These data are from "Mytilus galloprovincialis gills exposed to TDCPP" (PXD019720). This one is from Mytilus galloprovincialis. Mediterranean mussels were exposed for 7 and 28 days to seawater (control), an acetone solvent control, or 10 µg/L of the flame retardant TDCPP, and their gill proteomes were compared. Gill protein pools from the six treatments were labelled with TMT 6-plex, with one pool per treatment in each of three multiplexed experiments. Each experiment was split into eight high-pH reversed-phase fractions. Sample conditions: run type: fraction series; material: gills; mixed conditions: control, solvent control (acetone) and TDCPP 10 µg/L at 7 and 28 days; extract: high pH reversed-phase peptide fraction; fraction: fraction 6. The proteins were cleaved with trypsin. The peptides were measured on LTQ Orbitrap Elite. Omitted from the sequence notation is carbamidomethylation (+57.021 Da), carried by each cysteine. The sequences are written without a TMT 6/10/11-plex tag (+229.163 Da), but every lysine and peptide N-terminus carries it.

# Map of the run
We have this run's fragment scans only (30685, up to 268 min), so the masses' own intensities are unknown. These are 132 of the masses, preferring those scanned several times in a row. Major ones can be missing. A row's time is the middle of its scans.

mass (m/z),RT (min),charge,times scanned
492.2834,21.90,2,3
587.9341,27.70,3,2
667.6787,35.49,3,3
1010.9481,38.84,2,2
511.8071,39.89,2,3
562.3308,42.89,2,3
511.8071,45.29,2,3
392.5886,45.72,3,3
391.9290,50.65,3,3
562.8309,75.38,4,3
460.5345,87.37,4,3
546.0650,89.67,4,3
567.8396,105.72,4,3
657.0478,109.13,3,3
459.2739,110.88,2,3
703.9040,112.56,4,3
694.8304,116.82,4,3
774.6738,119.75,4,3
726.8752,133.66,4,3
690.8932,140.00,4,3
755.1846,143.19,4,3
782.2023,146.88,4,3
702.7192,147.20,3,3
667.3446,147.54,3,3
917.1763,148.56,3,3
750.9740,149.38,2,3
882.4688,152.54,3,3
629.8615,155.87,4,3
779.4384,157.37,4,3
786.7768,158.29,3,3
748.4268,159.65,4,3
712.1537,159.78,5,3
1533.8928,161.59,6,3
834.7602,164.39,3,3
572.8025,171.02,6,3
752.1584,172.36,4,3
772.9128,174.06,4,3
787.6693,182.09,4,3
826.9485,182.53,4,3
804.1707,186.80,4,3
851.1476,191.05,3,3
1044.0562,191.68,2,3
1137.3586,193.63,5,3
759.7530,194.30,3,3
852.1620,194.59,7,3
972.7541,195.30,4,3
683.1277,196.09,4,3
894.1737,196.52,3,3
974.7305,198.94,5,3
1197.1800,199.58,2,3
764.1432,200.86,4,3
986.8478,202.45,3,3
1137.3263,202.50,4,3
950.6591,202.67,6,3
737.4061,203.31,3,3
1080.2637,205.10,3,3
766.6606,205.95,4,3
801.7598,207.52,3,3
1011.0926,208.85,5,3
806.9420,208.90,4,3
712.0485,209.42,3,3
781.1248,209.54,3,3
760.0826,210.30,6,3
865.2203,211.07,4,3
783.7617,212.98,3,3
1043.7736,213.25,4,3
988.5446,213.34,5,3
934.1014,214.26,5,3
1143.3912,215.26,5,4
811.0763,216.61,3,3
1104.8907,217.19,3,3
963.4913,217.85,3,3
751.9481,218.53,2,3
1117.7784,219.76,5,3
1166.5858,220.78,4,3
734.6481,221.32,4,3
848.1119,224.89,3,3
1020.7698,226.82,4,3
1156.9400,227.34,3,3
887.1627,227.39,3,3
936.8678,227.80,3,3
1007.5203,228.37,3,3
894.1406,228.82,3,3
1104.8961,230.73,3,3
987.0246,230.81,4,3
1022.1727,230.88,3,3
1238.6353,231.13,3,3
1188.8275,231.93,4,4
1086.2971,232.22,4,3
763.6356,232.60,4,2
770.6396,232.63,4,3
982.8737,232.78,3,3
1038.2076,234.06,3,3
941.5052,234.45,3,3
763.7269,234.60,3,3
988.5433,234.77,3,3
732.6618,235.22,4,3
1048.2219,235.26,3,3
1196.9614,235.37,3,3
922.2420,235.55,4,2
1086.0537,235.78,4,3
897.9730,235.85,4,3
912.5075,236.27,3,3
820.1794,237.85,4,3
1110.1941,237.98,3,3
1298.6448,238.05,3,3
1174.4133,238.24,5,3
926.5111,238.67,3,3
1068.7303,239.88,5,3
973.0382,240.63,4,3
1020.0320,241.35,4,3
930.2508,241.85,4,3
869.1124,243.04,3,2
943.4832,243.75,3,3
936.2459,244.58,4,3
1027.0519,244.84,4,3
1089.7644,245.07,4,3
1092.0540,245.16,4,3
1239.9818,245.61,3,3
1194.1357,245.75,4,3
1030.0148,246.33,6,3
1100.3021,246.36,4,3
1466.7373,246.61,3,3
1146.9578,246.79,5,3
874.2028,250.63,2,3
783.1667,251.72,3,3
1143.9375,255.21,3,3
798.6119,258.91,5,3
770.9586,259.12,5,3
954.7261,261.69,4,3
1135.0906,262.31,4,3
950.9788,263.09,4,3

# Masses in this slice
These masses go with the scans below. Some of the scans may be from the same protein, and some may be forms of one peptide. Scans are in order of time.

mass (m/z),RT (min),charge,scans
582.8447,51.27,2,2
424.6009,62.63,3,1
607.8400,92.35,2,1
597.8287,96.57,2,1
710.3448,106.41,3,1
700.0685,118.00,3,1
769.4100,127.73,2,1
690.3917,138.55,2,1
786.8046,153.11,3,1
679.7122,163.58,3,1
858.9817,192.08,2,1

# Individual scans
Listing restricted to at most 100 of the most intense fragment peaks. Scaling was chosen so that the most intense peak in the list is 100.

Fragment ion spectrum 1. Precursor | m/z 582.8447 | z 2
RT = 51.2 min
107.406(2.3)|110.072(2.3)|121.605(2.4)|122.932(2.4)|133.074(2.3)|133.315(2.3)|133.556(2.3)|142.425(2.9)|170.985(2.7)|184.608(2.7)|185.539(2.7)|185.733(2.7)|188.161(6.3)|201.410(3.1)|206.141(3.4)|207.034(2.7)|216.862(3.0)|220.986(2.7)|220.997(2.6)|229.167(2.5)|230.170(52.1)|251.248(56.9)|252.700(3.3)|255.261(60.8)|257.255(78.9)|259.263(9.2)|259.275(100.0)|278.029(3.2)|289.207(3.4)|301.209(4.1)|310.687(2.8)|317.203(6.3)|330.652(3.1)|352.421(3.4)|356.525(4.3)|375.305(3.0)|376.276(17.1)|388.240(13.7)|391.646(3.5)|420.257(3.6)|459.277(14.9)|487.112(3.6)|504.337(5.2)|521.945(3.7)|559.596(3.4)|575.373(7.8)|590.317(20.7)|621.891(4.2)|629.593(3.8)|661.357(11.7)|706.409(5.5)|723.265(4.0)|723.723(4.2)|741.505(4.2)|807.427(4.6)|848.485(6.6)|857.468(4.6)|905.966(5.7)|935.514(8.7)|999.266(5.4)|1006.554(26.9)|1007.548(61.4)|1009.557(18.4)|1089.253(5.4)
Interpretation: SAAMAQK 99%
Matched peaks:
- 230.170: whole tag
- 289.207: a1
- 317.203: b1
- 376.276: y1
- 388.240: b2
- 459.277: b3
- 504.337: y2
- 575.373: y3
- 590.317: b4
- 661.357: b5
- 706.409: y4
- 848.485: y6

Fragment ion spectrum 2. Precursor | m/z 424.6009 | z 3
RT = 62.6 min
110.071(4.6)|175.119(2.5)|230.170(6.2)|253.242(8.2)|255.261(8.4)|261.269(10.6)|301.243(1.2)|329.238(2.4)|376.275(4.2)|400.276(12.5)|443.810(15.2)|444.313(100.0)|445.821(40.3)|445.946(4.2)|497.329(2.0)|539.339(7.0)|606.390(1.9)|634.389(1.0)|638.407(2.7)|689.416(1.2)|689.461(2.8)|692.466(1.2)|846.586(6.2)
Interpretation: VAPHVYK 99%
Matched peaks:
- 110.071: imm. H
- 230.170: whole tag
- 301.243: a1
- 329.238: b1
- 376.275: y1
- 400.276: b2
- 497.329: b3
- 539.339: y2
- 606.390: a4
- 634.389: b4
- 638.407: y3

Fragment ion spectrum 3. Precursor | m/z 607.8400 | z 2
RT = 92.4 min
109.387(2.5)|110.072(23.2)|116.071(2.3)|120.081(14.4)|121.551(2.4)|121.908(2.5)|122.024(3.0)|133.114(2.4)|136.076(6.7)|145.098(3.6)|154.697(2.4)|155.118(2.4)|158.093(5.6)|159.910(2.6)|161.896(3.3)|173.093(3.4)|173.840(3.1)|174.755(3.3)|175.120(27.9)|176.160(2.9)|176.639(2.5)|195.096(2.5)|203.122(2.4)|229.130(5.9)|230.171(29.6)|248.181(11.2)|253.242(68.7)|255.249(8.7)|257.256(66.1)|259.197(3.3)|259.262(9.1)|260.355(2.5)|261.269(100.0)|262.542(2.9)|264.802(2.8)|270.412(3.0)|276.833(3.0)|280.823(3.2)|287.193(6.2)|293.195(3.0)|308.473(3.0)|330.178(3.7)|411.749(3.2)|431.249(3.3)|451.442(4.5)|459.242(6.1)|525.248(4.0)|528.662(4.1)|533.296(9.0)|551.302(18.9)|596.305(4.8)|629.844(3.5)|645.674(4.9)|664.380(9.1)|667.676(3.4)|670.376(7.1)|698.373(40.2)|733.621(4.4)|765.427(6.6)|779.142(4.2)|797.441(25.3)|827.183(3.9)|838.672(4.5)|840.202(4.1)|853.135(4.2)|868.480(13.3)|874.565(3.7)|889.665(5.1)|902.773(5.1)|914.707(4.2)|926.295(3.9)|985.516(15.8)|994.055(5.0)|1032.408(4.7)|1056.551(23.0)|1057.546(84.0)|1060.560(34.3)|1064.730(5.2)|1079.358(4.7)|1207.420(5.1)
Interpretation: GYTFVATAR 95%
Matched peaks:
- 120.081: imm. F
- 136.076: imm. Y
- 158.093: y1-NH3
- 175.120: y1
- 229.130: y2-NH3
- 230.171: whole tag
- 259.197: a1
- 287.193: b1
- 330.178: y3-NH3
- 533.296: b3-H2O
- 551.302: b3
- 664.380: y6
- 670.376: a4
- 698.373: b4
- 765.427: y7
- 797.441: b5
- 868.480: b6

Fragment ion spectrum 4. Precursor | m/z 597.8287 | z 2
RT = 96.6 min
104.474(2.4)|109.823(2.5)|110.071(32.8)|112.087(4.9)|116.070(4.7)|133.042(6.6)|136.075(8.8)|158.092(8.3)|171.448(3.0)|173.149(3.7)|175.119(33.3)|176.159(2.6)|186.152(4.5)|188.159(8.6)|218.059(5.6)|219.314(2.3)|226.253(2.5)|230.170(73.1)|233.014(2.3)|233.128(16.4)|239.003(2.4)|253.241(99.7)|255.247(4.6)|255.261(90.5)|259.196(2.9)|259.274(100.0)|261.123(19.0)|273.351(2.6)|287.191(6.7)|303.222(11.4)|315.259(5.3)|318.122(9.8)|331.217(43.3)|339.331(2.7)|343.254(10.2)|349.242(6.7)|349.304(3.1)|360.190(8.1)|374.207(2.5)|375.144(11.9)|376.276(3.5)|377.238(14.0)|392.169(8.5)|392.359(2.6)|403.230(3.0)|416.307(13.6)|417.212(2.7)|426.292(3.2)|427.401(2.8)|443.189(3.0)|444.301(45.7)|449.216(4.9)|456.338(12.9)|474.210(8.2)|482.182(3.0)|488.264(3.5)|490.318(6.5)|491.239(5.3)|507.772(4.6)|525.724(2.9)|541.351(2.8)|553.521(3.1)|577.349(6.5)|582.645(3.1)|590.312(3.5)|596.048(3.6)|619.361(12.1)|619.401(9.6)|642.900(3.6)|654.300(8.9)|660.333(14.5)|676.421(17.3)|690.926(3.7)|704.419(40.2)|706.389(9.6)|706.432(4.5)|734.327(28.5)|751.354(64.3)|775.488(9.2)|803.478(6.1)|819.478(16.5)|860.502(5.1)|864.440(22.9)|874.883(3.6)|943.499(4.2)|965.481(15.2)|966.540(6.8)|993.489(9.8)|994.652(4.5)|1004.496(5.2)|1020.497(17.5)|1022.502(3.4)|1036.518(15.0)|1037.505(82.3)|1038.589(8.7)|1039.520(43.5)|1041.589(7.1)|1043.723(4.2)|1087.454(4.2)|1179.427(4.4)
Interpretation: TLPYVGCR 99%
Matched peaks:
- 112.087: imm. R-NH3
- 133.042: imm. C(cam)
- 136.075: imm. Y
- 158.092: y1-NH3
- 175.119: y1
- 230.170: whole tag
- 303.222: a1
- 318.122: y2-NH3
- 331.217: b1
- 360.190: int(PYV)
- 374.207: int(LPY)
- 375.144: y3-NH3
- 392.169: y3
- 416.307: a2
- 417.212: int(PYVG)
- 426.292: b2-H2O
- 444.301: b2
- 474.210: y4-NH3
- 491.239: y4
- 541.351: b3
- 654.300: y5
- 676.421: a4
- 704.419: b4
- 734.327: y6-NH3
- 751.354: y6
- 775.488: a5
- 803.478: b5
- 860.502: b6
- 864.440: y7

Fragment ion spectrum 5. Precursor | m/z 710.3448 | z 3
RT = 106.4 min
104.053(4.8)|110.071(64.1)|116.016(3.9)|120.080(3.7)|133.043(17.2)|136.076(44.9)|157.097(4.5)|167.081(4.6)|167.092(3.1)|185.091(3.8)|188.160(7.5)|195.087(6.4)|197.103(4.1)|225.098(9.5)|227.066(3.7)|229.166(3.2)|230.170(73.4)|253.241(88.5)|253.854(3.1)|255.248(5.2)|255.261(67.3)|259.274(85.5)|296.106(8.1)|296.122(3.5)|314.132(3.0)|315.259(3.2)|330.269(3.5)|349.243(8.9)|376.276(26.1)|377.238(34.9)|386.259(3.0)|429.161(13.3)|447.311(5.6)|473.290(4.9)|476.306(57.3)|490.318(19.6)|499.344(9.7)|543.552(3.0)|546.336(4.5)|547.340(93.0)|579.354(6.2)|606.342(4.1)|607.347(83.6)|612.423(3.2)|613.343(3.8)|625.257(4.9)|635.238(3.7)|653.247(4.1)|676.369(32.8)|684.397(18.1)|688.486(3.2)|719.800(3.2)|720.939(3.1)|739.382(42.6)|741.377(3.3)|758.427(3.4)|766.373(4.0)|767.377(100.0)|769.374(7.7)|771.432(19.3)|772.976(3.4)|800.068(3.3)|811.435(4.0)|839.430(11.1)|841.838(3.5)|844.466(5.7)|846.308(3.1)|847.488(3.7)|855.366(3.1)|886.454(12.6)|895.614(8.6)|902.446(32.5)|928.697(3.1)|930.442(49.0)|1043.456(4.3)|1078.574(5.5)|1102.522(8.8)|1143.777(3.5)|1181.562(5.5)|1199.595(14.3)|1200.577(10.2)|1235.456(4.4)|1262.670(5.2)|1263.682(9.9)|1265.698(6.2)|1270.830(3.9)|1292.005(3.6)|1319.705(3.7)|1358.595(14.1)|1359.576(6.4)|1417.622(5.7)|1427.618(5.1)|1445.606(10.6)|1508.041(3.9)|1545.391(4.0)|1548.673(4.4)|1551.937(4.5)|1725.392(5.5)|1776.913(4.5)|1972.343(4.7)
Interpretation: FVMCYPSEDSHGNK 99%
Matched peaks:
- 104.053: imm. M
- 110.071: imm. H
- 120.080: imm. F
- 133.043: imm. C(cam)
- 136.076: imm. Y
- 157.097: int(PS-CO)
- 167.081: int(PS-H2O)
- 167.092: int(HG-CO)
- 185.091: int(PS)
- 195.087: int(HG)
- 197.103: int(SH-CO)
- 225.098: int(SH)
- 230.170: whole tag
- 296.122: int(PSE-H2O)
- 314.132: int(PSE)
- 349.243: a1
- 376.276: y1
- 377.238: b1
- 429.161: int(PSED)
- 473.290: y2-NH3
- 476.306: b2
- 490.318: y2
- 547.340: y3
- 579.354: a3
- 607.347: b3
- 653.247: int(PSEDSH)
- 684.397: y4
- 739.382: a4
- 767.377: b4
- 771.432: y5
- 886.454: y6
- 902.446: a5
- 930.442: b5
- 1102.522: y8
- 1199.595: y9
- 1358.595: b9
- 1427.618: b10-H2O

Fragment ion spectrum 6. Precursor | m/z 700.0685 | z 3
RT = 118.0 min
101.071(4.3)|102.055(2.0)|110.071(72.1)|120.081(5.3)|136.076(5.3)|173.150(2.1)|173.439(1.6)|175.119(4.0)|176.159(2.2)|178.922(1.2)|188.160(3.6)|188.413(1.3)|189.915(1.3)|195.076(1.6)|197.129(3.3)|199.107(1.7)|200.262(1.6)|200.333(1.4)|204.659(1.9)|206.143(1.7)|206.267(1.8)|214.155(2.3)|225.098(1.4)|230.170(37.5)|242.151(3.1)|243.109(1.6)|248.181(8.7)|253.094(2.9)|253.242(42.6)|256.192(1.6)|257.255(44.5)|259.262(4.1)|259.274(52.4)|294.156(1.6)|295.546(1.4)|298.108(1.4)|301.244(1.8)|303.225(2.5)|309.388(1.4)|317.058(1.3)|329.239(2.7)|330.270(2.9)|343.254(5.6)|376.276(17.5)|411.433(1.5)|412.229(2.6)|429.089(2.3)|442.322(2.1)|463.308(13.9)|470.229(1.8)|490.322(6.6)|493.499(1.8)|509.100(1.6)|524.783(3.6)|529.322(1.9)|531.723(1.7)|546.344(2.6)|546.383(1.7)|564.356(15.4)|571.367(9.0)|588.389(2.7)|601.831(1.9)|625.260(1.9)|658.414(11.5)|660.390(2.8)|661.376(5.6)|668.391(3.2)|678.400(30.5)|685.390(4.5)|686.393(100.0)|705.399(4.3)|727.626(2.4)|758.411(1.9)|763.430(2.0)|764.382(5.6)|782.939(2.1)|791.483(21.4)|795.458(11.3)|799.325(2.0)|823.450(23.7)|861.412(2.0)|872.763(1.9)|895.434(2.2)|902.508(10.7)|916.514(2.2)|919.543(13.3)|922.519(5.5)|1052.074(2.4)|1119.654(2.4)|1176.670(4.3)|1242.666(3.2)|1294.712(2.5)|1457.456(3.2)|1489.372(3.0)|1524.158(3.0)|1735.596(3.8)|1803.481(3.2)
Interpretation: VLEDHVGSIQLNTSK 99%
Matched peaks:
- 101.071: imm. Q
- 102.055: imm. E
- 110.071: imm. H
- 214.155: int(IQ-CO)
- 225.098: int(DH-CO)
- 230.170: whole tag
- 242.151: int(IQ)
- 253.094: int(DH)
- 294.156: int(HVG)
- 301.244: a1
- 329.239: b1
- 376.276: y1
- 412.229: b5(2+)
- 442.322: b2
- 463.308: y2
- 524.783: b8-H2O(2+)
- 546.344: y3-H2O
- 564.356: y3
- 571.367: b3
- 660.390: y4-H2O
- 661.376: y4-NH3
- 678.400: y4
- 686.393: b4
- 791.483: y5
- 795.458: a5
- 823.450: b5
- 902.508: y6-NH3
- 919.543: y6
- 922.519: b6
- 1119.654: y8
- 1176.670: y9

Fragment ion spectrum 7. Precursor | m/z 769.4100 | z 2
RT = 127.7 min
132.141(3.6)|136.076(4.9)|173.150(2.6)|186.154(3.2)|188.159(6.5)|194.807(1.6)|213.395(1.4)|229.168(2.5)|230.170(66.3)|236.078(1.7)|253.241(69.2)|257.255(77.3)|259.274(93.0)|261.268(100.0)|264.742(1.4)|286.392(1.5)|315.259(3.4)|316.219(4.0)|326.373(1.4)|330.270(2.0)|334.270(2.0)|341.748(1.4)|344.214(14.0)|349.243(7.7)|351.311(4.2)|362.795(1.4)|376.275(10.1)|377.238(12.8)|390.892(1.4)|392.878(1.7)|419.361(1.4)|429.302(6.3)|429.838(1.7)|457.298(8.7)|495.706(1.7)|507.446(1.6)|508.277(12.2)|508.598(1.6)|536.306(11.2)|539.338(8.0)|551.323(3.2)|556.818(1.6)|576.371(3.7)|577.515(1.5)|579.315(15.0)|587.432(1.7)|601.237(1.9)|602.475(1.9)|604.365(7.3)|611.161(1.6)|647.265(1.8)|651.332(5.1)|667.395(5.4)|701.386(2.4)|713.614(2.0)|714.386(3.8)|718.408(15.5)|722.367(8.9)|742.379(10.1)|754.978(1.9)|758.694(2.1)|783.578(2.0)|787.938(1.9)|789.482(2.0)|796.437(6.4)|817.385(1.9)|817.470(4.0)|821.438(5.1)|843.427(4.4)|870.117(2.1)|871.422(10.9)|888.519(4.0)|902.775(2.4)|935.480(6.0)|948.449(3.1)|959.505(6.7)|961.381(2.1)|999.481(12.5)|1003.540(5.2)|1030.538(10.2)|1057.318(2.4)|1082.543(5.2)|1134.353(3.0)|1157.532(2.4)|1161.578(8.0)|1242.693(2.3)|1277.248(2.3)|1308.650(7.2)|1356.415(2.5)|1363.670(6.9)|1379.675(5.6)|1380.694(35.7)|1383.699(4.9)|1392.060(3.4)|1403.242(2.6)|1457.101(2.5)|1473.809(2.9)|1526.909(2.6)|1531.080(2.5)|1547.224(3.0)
Interpretation: FMAYEQYK 99%
Matched peaks:
- 136.076: imm. Y
- 230.170: whole tag
- 349.243: a1
- 376.275: y1
- 377.238: b1
- 508.277: b2
- 539.338: y2
- 551.323: a3
- 579.315: b3
- 667.395: y3
- 714.386: a4
- 742.379: b4
- 796.437: y4
- 843.427: a5
- 871.422: b5
- 959.505: y5
- 999.481: b6
- 1030.538: y6
- 1161.578: y7
Apparently also in the isolation window: NLFNVADCK (2+), giving b2 457.298, y2 536.306, b3 604.365, y3 651.332, b4 718.408, y4 722.367, b5 817.470, y5 821.438, y6 935.480, b7 1003.540, y7 1082.543

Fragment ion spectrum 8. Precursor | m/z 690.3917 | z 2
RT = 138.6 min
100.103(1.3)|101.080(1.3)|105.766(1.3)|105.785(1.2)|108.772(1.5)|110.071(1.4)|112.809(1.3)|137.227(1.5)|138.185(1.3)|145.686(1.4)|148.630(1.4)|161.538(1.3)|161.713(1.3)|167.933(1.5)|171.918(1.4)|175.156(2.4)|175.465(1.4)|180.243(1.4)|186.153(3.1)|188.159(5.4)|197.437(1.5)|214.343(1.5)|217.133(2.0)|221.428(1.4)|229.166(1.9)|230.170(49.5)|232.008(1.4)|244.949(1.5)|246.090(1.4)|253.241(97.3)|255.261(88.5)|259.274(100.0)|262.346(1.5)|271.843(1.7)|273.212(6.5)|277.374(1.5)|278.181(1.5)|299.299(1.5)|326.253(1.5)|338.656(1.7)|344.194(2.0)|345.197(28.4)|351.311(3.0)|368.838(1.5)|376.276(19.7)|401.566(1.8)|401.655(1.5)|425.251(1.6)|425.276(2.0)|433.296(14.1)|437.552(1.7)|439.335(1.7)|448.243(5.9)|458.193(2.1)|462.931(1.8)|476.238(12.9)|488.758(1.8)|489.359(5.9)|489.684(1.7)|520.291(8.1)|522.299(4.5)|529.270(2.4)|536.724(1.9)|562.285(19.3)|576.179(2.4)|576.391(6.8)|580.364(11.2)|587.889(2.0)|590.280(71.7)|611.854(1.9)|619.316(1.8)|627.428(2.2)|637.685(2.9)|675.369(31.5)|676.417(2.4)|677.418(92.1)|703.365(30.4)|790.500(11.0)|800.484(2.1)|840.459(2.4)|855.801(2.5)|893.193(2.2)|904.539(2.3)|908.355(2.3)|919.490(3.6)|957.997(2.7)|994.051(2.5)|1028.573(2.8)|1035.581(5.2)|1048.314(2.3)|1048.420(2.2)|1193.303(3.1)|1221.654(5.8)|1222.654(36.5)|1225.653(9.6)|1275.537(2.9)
Interpretation: DMNLPFGK 99%
Matched peaks:
- 230.170: whole tag
- 345.197: b1
- 376.276: y1
- 433.296: y2
- 448.243: a2
- 476.238: b2
- 562.285: a3
- 580.364: y3
- 590.280: b3
- 675.369: a4
- 677.418: y4
- 703.365: b4
- 790.500: y5
- 904.539: y6
- 1035.581: y7

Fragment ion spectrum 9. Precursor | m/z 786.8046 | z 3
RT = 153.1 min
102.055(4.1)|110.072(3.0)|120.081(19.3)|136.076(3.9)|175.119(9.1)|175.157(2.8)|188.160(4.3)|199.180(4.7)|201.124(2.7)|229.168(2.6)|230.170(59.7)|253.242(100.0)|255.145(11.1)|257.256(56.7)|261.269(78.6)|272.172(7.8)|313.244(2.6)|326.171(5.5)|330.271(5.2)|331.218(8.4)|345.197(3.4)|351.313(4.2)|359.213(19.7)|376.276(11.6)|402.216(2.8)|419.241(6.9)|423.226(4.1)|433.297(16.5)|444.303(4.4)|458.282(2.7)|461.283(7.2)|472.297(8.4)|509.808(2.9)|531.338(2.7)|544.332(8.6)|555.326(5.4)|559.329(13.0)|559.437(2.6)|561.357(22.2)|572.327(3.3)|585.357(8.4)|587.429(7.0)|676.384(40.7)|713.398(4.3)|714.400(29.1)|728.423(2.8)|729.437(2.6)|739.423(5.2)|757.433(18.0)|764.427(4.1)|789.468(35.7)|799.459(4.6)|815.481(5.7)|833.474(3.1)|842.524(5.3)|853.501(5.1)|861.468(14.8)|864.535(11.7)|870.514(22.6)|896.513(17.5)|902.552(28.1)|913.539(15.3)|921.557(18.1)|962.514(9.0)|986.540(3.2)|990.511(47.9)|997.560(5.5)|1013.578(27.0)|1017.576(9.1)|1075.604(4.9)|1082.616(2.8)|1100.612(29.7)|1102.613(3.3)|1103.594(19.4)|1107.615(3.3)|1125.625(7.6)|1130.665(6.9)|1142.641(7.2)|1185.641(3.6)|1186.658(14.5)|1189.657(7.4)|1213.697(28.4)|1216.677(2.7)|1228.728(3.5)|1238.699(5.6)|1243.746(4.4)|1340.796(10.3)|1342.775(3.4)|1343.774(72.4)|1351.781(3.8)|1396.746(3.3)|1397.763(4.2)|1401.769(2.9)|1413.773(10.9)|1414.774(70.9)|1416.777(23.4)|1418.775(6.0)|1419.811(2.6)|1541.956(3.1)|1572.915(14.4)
Interpretation: KYNGPPLDILIDQGK 99%
Matched peaks:
- 136.076: imm. Y
- 230.170: whole tag
- 326.171: int(PLD)
- 376.276: y1
- 423.226: int(PPLD)
- 433.297: y2
- 461.283: b4(2+)
- 509.808: b5(2+)
- 544.332: y3-NH3
- 559.437: a1
- 561.357: y3
- 587.429: b1
- 676.384: y4
- 739.423: y12-NH3(2+)
- 789.468: y5
- 864.535: b3
- 902.552: y6
- 921.557: b4
- 1130.665: y8
- 1243.746: y9
- 1340.796: y10
- 1343.774: b8

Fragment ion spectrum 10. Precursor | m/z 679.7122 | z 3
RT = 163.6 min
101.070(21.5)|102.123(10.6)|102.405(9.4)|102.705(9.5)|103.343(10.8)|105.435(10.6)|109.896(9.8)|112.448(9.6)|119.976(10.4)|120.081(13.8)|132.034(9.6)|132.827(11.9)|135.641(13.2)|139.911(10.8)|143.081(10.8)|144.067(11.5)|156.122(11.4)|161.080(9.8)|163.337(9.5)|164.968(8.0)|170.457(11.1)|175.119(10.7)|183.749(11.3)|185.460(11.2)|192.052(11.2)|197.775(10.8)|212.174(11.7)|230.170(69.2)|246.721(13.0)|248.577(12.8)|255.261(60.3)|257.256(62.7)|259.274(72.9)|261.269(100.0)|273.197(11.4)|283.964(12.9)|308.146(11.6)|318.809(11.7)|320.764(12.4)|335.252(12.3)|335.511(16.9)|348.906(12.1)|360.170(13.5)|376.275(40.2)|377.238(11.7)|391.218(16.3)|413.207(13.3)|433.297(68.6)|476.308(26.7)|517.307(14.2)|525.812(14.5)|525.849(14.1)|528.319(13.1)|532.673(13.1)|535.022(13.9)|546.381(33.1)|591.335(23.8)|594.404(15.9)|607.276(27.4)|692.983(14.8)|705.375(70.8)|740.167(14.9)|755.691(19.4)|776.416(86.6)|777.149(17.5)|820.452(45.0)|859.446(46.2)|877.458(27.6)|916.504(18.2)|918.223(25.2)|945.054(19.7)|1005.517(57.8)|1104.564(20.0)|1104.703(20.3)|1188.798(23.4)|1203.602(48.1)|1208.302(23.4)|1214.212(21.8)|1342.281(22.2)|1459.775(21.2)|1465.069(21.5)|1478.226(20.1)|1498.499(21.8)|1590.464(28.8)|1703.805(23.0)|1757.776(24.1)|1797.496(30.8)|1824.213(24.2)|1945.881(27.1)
Interpretation: FVDNATQVINCIGK 99%
Matched peaks:
- 101.070: imm. Q
- 120.081: imm. F
- 230.170: whole tag
- 376.275: y1
- 377.238: b1
- 433.297: y2
- 476.308: b2
- 546.381: y3
- 591.335: b3
- 705.375: b4
- 776.416: b5
- 820.452: y5
- 859.446: b6-H2O
- 877.458: b6
- 916.504: y6-NH3
- 1005.517: b7

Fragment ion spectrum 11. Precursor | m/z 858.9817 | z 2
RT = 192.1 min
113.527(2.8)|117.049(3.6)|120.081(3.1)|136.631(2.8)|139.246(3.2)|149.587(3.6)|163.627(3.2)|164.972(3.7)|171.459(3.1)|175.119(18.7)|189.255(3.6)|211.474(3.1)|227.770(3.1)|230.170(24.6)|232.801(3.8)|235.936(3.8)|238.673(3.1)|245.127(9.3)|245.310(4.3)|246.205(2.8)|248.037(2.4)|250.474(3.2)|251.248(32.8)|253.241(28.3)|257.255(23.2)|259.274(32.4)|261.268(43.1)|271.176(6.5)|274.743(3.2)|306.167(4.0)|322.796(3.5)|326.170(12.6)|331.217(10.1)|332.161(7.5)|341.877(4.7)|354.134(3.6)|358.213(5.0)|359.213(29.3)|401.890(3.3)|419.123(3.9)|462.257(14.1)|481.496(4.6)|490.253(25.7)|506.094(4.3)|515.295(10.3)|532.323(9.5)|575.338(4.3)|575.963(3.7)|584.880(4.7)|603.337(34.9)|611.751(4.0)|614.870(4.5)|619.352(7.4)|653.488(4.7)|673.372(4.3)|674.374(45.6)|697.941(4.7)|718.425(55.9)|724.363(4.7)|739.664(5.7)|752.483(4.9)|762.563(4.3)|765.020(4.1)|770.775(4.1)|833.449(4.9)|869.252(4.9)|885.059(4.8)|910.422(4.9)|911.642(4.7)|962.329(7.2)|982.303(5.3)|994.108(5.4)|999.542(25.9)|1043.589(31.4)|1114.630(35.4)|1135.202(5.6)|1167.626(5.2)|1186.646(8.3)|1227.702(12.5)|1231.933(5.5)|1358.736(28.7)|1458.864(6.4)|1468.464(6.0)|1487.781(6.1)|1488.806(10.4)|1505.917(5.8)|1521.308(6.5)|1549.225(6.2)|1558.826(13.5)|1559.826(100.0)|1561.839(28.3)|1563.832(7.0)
Interpretation: EMLAPLDVSPFIR 99%
Matched peaks:
- 120.081: imm. F
- 175.119: y1
- 230.170: whole tag
- 245.127: int(PF)
- 271.176: y2-NH3
- 326.170: int(PLD)
- 331.217: a1
- 332.161: int(SPF)
- 358.213: int(PFI)
- 359.213: b1
- 462.257: a2
- 490.253: b2
- 515.295: y4-NH3
- 532.323: y4
- 575.338: a3
- 603.337: b3
- 619.352: y5
- 674.374: b4
- 718.425: y6
- 833.449: y7
- 999.542: b7
- 1043.589: y9
- 1114.630: y10
- 1167.626: b9-H2O
- 1227.702: y11
- 1358.736: y12

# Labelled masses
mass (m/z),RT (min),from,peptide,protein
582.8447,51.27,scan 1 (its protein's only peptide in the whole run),SAAMAQK,Intraflagellar transport protein 172 (A0A8B6GRL5) (rests on one peptide)
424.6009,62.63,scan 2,VAPHVYK,Androglobin (A0A8B6EPP0)
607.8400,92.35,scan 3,GYTFVATAR,Androglobin (A0A8B6EPP0)
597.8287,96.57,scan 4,TLPYVGCR,Uncharacterized protein (A0A8B6FYG0)
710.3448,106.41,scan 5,FVMCYPSEDSHGNK,Uncharacterized protein (A0A8B6FYG0)
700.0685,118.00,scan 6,VLEDHVGSIQLNTSK,Androglobin (A0A8B6EPP0)
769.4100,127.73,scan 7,FMAYEQYK,"Solute carrier family 25 (Mitochondrial phosphate transporter), member 23/24/25/41 (A0A8B6GJA5)"
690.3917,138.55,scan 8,DMNLPFGK,Uncharacterized protein (A0A8B6FYG0)
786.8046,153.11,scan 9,KYNGPPLDILIDQGK,S-formylglutathione hydrolase (A0A8B6ED11)
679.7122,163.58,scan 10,FVDNATQVINCIGK,Androglobin (A0A8B6EPP0)
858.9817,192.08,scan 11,EMLAPLDVSPFIR,Androglobin (A0A8B6EPP0)

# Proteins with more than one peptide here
- Scans 2, 3, 6, 10 and 11: 5 peptides of Androglobin (MGAL_10B065436, A0A8B6EPP0). These scans cover residues 925-938, 1214-1220, 1225-1233, 1296-1310 and 1620-1632 of its 1760 residues.
- Scans 4, 5 and 8: 3 peptides of Uncharacterized protein (MGAL_10B005637, A0A8B6FYG0). These scans cover residues 674-687, 730-737 and 865-872 of its 1011 residues.